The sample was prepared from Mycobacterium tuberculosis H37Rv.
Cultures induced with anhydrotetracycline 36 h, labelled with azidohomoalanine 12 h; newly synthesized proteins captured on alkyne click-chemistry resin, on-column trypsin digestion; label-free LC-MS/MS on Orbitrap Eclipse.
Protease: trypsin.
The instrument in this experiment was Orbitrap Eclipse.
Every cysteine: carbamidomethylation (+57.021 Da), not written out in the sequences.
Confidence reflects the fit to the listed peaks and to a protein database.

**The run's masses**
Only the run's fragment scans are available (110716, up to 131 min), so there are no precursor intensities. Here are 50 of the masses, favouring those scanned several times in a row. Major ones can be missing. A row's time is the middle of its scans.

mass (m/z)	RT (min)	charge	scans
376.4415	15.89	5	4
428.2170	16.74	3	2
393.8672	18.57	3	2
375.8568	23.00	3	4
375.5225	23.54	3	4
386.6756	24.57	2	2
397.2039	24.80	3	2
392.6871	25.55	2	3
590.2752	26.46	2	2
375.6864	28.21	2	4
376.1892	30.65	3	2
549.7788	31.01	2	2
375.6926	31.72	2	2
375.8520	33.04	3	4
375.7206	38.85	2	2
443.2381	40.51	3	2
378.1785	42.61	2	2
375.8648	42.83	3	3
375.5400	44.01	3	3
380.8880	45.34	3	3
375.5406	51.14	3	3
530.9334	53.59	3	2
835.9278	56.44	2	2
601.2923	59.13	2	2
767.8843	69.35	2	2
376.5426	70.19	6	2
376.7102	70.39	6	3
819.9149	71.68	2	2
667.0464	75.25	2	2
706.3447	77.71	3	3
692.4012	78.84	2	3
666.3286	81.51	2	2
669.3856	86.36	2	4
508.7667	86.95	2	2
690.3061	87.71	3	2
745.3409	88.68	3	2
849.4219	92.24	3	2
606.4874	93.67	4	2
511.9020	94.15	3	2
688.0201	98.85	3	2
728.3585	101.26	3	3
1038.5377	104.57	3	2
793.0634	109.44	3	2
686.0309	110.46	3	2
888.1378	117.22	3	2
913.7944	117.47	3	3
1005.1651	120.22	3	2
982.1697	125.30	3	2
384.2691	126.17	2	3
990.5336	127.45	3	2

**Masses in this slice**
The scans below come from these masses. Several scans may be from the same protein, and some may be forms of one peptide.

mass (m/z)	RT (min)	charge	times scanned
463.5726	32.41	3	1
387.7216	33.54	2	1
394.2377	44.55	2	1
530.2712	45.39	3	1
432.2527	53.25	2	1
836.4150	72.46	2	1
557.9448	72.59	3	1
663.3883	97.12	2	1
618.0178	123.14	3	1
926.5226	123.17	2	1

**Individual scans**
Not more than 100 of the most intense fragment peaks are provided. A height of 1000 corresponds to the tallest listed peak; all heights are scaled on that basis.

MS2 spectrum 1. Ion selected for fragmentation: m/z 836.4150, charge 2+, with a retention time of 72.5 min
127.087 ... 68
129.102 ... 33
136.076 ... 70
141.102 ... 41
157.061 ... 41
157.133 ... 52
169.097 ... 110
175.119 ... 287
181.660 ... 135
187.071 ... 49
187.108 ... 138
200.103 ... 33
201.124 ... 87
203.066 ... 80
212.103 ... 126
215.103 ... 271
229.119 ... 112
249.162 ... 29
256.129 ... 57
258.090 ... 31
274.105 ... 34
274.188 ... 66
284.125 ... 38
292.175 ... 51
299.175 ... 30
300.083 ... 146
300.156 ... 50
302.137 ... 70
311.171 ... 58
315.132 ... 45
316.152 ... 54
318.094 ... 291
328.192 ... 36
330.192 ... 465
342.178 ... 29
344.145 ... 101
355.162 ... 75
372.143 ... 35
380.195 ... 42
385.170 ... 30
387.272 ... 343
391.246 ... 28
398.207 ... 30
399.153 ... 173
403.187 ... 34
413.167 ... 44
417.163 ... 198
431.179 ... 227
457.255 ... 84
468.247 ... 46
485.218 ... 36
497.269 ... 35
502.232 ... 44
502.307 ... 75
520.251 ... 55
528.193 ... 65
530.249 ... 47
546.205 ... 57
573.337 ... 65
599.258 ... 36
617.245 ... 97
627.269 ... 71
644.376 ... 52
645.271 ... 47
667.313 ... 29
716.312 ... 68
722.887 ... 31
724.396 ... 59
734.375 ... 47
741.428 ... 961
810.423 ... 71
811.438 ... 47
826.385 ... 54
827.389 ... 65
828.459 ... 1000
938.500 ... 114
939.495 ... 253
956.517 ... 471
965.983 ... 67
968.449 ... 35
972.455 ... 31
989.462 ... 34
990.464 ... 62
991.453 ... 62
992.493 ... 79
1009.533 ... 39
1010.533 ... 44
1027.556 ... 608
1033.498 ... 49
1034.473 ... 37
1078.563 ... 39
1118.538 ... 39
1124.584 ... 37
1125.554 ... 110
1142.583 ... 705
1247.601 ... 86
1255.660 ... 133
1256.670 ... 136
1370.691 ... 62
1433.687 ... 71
Peptide matches:
1) VDSDLDAQSPAADLVR, 0.99
From: RNA polymerase sigma factor SigB (sigB, P9WGI5)
Fragment matches: PA-CO internal 141.102, PA internal 169.097, y1 175.119, DA internal 187.071, a2 187.108, AQ internal 200.103, DL-CO internal 201.124, DS internal 203.066, b2 215.103, DL internal 229.119, SPA internal 256.129, y2 274.188, b3-H2O 284.125, DSD-H2O internal 300.083, LDA internal 300.156, b3 302.137, DAQ internal 315.132, SDL internal 316.152, DSD internal 318.094, DLD internal 344.145, PAAD internal 355.162, y3 387.272, b4-H2O 399.153, b4 417.163, DSDL internal 431.179, PAADL internal 468.247, b5 530.249, y5 573.337, b6-H2O 627.269, y6 644.376, b6 645.271, b7 716.312, y7-NH3 724.396, y7 741.428, y8-NH3 811.438, y8 828.459, y9-H2O 938.500, y9-NH3 939.495, y9 956.517, y10-NH3 1010.533, y10 1027.556, y11-H2O 1124.584, y11-NH3 1125.554, y11 1142.583, y12 1255.660, y12 iso1 1256.670, y13 1370.691

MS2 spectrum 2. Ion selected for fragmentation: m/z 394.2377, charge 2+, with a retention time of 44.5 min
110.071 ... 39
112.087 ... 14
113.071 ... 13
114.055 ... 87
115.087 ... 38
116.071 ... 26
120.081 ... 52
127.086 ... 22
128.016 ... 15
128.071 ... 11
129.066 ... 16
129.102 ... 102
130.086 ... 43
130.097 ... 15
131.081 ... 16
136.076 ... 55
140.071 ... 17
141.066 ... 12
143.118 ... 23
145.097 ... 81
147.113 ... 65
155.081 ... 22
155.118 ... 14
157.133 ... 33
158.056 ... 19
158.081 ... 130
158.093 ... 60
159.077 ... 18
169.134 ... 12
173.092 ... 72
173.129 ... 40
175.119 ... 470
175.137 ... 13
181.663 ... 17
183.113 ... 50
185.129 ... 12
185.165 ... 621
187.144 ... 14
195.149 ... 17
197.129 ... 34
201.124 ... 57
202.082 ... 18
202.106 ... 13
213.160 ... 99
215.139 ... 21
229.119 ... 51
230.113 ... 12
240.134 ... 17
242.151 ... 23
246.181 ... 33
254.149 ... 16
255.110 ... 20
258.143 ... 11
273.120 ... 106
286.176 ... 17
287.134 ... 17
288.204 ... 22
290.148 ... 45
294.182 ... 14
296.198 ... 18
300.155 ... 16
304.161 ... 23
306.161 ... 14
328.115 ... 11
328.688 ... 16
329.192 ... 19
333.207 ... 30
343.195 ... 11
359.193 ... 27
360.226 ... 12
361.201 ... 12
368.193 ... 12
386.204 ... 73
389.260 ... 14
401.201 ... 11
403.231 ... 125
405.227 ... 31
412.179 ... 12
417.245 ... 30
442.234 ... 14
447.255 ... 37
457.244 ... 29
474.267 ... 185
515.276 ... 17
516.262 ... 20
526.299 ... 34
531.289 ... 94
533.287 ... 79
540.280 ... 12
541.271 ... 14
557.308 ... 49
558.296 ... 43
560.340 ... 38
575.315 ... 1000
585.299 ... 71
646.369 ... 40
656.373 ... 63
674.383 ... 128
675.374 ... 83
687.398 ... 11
Peptide matches:
1) LVTALDR, 0.99
From: Pyridoxal phosphate homeostasis protein (Rv2148c, P9WFQ7)
Fragment matches: Imm-R-NH3 112.087, TA-CO internal 145.097, TA-H2O internal 155.081, AL-CO internal 157.133, y1-NH3 158.093, TA internal 173.092, VT-CO internal 173.129, y1 175.119, VT-H2O internal 183.113, AL internal 185.129, a2 185.165, b2-H2O 195.149, VT internal 201.124, b2 213.160, LD internal 229.119, y2-NH3 273.120, TAL internal 286.176, y2 290.148, b3-H2O 296.198, ALD internal 300.155, y6-H2O²⁺ 328.688, y3-NH3 386.204, TALD internal 401.201, y3 403.231, y4-NH3 457.244, y4 474.267, y5-H2O 557.308, y5 575.315, y6-H2O 656.373, y6 674.383

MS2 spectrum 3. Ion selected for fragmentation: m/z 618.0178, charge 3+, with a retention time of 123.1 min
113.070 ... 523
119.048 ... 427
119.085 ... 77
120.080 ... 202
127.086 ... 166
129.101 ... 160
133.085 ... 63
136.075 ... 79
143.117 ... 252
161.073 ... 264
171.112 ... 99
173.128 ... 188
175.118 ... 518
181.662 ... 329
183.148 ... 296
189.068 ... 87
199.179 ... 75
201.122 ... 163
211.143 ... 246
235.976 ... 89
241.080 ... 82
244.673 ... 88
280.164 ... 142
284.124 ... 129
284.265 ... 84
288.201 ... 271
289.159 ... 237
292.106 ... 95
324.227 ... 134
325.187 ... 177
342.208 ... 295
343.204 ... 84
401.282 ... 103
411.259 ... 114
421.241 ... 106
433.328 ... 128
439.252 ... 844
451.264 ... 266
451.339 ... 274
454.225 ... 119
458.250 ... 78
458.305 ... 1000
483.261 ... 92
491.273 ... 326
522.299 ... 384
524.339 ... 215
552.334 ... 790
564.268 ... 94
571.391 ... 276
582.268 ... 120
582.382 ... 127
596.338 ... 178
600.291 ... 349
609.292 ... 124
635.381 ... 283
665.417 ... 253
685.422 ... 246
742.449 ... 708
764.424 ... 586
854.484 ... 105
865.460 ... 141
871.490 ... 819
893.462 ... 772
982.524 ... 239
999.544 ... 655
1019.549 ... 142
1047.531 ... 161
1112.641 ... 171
Peptide matches:
1) GMPLLDLIQEGNLGLIR, 0.99
From: RNA polymerase sigma factor SigB (sigB, P9WGI5)
Fragment matches: a2 161.073, y1 175.118, b2 189.068, y2 288.201, PLL internal 324.227, y3 401.282, PLLD internal 439.252, y4 458.305, y9-H2O²⁺ 491.273, PLLDL internal 552.334, y5 571.391, b6-H2O 609.292, PLLDLI internal 665.417, y6 685.422, y7 742.449, y8-NH3 854.484, y8 871.490, y9-NH3 982.524, y9 999.544, y10 1112.641

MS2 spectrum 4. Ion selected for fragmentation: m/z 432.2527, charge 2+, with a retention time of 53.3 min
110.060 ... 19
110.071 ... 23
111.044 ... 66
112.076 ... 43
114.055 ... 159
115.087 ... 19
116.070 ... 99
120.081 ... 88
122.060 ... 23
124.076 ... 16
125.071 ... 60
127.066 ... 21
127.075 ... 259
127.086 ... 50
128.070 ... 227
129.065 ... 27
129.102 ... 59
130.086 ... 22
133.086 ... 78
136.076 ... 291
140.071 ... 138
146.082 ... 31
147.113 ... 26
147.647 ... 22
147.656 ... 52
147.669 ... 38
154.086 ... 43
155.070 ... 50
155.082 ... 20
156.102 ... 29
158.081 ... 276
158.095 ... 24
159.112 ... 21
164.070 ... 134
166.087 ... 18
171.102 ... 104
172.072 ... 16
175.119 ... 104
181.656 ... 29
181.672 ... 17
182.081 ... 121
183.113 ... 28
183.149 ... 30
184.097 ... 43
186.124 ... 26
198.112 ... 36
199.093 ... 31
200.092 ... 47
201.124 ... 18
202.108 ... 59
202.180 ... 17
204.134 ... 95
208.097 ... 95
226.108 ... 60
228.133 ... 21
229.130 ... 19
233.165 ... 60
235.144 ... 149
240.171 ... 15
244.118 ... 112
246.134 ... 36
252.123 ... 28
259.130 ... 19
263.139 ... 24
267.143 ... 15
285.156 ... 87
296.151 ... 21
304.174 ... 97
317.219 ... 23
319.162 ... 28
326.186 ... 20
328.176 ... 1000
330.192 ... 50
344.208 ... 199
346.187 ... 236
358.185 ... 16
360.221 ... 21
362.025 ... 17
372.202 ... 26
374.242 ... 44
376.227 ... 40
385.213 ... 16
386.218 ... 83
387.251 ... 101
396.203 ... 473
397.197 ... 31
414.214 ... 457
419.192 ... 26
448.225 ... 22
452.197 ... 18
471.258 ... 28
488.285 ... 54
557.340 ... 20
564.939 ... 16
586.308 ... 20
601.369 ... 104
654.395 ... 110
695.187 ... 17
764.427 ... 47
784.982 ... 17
Peptide matches:
1) VYLNGIGK, 0.90
From: RNA polymerase sigma factor SigB (sigB, P9WGI5)
Fragment matches: y1-H2O 129.102, y1-NH3 130.086, Imm-Y 136.076, y1 147.113, y2-H2O 186.124, y2 204.134, a2 235.144, b2 263.139, y3 317.219, y4 374.242, b3 376.227, y5-NH3 471.258, y5 488.285, y6 601.369, y7 764.427

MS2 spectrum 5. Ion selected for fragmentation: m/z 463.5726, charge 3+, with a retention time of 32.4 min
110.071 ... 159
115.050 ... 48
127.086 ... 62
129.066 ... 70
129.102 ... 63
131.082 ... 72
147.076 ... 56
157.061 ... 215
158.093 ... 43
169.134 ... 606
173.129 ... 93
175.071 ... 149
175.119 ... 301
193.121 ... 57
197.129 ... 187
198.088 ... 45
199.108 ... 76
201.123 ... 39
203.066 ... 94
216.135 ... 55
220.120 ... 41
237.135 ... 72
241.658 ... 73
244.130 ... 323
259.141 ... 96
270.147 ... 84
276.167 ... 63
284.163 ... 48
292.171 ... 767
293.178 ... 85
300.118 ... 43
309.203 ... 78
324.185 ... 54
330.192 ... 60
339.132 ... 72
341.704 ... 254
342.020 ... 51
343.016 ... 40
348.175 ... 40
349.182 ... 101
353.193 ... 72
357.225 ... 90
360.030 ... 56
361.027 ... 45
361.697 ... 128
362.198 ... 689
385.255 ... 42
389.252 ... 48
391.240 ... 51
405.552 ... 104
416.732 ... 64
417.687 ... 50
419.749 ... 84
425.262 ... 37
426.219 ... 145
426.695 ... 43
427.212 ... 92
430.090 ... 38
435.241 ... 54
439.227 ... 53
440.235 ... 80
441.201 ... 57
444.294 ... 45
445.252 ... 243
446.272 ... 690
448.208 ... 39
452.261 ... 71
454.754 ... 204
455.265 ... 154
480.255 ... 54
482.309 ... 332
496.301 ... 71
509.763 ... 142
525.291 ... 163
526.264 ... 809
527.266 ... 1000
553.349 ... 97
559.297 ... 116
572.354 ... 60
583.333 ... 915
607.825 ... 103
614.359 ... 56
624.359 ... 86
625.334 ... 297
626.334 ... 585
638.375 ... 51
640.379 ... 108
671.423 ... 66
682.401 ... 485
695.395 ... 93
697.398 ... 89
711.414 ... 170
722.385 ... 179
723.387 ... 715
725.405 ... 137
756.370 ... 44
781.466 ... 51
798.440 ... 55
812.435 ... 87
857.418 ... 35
Peptide matches:
1) SSPVADHAQALHR, 0.90
From: Acetate kinase (ackA, P9WQH1)
Fragment matches: Imm-H 110.071, a2 147.076, b2-H2O 157.061, y1-NH3 158.093, b2 175.071, y1 175.119, a3 244.130, y11³⁺ 405.552, y7²⁺ 416.732, y3 425.262, y4 496.301, y9²⁺ 509.763, y10²⁺ 559.297, y11²⁺ 607.825, y5 624.359, y6 695.395
Apparently also in the isolation window: LSSLVGHGR, 2+, precursor 463.26. Ions: b2 201.123, y4 426.219, y5 525.291, y6 638.375, y7 725.405, y8 812.435

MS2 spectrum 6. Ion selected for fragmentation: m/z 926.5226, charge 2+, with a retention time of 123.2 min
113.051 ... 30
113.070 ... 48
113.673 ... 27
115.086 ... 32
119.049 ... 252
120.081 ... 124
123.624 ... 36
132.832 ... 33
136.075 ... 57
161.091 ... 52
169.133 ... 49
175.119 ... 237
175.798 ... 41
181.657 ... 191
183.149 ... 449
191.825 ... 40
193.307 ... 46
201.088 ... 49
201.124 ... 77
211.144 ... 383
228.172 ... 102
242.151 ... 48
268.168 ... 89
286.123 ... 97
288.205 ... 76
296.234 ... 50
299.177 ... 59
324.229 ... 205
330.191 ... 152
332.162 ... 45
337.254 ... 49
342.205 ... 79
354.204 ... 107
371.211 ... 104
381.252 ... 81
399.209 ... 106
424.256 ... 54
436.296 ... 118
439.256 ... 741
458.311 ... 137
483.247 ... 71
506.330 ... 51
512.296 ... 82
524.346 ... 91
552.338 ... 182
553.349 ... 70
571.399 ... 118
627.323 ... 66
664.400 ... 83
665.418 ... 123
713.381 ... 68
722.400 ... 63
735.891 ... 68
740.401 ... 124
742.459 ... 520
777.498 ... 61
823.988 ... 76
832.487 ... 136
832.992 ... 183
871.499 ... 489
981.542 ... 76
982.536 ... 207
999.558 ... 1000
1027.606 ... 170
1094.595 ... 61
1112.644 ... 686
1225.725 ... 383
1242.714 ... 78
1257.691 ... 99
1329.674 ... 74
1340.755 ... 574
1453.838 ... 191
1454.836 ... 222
The same neutral mass as scan 3, in a different charge state and at about the same time. The peaks in common include that scan's y1, y2, y4, y5, y7, y8, y9 and y10.
Peptide matches:
1) GMPLLDLIQEGNLGLIR, 0.99
From: RNA polymerase sigma factor SigB (sigB, P9WGI5)
Fragment matches: y1 175.119, PL-CO internal 183.149, PL internal 211.144, IQ internal 242.151, b3 286.123, y2 288.205, PLL internal 324.229, LLD internal 342.205, a4 371.211, b4 399.209, PLLD internal 439.256, y4 458.311, b5 512.296, PLLDL internal 552.338, y5 571.399, b6 627.323, b7-H2O 722.400, b7 740.401, y7 742.459, y15-NH3²⁺ 823.988, y15²⁺ 832.487, y15²⁺ iso1 832.992, y8 871.499, b9 981.542, y9-NH3 982.536, y9 999.558, y10 1112.644, y11 1225.725, y12 1340.755, y13 1453.838, y13 iso1 1454.836

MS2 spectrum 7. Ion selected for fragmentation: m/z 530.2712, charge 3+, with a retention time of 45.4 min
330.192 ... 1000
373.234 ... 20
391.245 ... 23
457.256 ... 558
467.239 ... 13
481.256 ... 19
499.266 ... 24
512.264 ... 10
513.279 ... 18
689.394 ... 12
Peptide matches: no confident match

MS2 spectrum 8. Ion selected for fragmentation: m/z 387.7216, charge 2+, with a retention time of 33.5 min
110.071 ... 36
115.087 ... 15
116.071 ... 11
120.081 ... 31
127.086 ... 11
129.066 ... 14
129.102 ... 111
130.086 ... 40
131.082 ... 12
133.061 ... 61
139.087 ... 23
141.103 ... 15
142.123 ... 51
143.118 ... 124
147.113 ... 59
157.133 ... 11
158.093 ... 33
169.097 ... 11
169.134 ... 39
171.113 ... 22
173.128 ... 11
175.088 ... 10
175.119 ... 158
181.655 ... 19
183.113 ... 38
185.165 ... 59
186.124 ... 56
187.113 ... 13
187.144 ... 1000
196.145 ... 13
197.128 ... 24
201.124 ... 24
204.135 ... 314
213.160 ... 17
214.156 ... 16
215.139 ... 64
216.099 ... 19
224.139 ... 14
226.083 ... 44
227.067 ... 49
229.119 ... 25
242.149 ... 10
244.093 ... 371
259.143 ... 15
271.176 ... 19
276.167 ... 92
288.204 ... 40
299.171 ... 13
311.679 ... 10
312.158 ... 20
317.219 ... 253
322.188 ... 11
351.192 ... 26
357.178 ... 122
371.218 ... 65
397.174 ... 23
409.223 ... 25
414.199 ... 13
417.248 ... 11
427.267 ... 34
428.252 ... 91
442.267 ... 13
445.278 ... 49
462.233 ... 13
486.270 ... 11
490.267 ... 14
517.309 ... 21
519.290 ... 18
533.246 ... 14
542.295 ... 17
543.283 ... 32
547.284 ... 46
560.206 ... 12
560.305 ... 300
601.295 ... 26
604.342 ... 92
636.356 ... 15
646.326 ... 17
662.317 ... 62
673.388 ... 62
Peptide matches:
1) TLDQIGK, 0.99
From: RNA polymerase sigma factor SigB (sigB, P9WGI5)
Fragment matches: y1-H2O 129.102, y1-NH3 130.086, IG-CO internal 143.118, y1 147.113, IG internal 171.113, y2-H2O 186.124, a2 187.144, b2-H2O 197.128, LD-CO internal 201.124, y2 204.135, QI-CO internal 214.156, b2 215.139, DQ-CO internal 216.099, LD internal 229.119, QI internal 242.149, DQ internal 244.093, QIG internal 299.171, b3-H2O 312.158, y3 317.219, LDQ internal 357.178, DQIG internal 414.199, y4-H2O 427.267, y4-NH3 428.252, y4 445.278, y5-H2O 542.295, y5-NH3 543.283, y5 560.305, y6 673.388

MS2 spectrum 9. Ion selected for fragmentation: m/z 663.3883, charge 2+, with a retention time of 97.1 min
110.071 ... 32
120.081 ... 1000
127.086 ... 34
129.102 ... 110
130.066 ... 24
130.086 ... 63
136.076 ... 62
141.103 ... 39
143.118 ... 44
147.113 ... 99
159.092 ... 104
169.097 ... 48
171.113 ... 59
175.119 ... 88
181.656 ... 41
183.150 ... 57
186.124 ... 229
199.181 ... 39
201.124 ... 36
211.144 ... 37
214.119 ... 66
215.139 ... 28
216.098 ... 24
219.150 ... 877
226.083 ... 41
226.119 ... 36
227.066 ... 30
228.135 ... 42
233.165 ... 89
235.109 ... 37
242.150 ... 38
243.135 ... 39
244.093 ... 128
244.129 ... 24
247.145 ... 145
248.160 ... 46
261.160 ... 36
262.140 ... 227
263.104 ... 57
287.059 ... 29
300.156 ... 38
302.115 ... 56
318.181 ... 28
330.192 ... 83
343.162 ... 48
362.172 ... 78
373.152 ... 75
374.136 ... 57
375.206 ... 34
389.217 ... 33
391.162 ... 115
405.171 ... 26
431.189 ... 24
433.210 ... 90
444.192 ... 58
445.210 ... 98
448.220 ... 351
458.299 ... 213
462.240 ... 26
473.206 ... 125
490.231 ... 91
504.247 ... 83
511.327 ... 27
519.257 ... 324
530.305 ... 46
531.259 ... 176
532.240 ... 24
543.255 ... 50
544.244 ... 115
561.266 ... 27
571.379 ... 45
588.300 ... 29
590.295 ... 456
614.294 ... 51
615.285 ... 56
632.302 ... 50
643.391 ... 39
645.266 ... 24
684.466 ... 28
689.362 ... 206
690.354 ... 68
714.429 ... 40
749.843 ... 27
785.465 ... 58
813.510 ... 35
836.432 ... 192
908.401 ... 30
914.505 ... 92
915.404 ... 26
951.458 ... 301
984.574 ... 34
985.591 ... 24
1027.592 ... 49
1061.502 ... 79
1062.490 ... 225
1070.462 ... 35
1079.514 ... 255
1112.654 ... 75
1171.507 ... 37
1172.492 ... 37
Peptide matches:
1) NVGEIELLPITK, 0.90
From: Pyridoxal phosphate homeostasis protein (Rv2148c, P9WFQ7)
Fragment matches: y1-H2O 129.102, y1-NH3 130.086, y1 147.113, a2 186.124, b2 214.119, y2 248.160, y4 458.299, y5 571.379, y6 684.466, y7 813.510, y10 1112.654
Apparently also in the isolation window: FVQDFVAAWDK, 2+, precursor 663.33. Ions: b2 247.145, y2 262.140, b3 375.206, y3 448.220, b4 490.231, y4 519.257, y5 590.295, y6 689.362, y7 836.432, y8 951.458, y9 1079.514

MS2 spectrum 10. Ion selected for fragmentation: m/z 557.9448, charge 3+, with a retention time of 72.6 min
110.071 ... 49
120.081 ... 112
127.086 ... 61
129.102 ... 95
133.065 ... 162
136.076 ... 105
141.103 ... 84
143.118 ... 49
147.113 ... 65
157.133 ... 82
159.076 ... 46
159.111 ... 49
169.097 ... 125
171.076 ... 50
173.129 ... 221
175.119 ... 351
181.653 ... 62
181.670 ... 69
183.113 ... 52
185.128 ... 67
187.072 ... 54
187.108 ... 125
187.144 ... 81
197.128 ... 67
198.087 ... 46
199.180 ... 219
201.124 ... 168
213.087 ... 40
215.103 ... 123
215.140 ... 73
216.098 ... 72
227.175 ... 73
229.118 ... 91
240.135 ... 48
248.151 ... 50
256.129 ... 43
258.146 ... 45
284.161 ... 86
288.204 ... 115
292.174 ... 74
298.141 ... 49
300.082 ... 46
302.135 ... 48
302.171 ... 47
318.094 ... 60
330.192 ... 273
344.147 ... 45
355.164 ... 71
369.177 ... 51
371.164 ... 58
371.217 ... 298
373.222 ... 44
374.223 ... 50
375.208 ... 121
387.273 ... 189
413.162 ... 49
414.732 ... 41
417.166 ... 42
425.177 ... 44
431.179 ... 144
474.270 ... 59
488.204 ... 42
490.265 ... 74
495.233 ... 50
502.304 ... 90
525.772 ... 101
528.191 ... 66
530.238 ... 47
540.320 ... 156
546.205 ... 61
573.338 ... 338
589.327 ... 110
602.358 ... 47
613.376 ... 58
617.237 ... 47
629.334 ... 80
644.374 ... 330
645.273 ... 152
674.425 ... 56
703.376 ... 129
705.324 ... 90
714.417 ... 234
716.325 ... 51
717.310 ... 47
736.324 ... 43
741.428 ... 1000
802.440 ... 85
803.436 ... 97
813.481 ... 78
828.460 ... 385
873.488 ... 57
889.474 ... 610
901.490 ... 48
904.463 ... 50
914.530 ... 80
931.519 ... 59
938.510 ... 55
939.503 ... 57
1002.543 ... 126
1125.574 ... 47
The same neutral mass as scan 1, in a different charge state and at about the same time. The peaks in common include scan 1's b4, b6, y1, y3, y5, y6, y7 and y8.
Peptide matches:
1) VDSDLDAQSPAADLVR, 0.99
From: RNA polymerase sigma factor SigB (sigB, P9WGI5)
Fragment matches: y1 175.119, a2 187.108, b2 215.103, PAA internal 240.135, SPA internal 256.129, DSD-H2O internal 300.082, b3 302.135, DSD internal 318.094, DLD internal 344.147, PAAD internal 355.164, y7²⁺ 371.217, y3 387.273, y8²⁺ 414.732, b4 417.166, DSDL internal 431.179, y4 502.304, y5 573.338, y6 644.374, b6 645.273, y7 741.428, y8 828.460, y9-H2O 938.510, y9-NH3 939.503

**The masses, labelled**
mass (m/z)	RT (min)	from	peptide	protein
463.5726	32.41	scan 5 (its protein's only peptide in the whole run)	SSPVADHAQALHR	ackA (rests on one peptide)
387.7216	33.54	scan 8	TLDQIGK	sigB
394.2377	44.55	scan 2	LVTALDR	Rv2148c
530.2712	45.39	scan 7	unknown	-
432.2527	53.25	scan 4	VYLNGIGK	sigB
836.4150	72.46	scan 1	VDSDLDAQSPAADLVR	sigB
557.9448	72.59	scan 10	VDSDLDAQSPAADLVR	sigB
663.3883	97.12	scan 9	NVGEIELLPITK	Rv2148c
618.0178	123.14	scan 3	GMPLLDLIQEGNLGLIR	sigB
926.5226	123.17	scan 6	GMPLLDLIQEGNLGLIR	sigB

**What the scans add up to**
- Scans 1, 3, 4, 6, 8 and 10: 4 peptides of RNA polymerase sigma factor SigB (sigB, P9WGI5). These scans cover residues 13-36, 109-125 and 283-289 of its 323 residues.
- Scans 2 and 9: 2 peptides of Pyridoxal phosphate homeostasis protein (Rv2148c, P9WFQ7). These scans cover residues 36-47 and 126-132 of its 258 residues.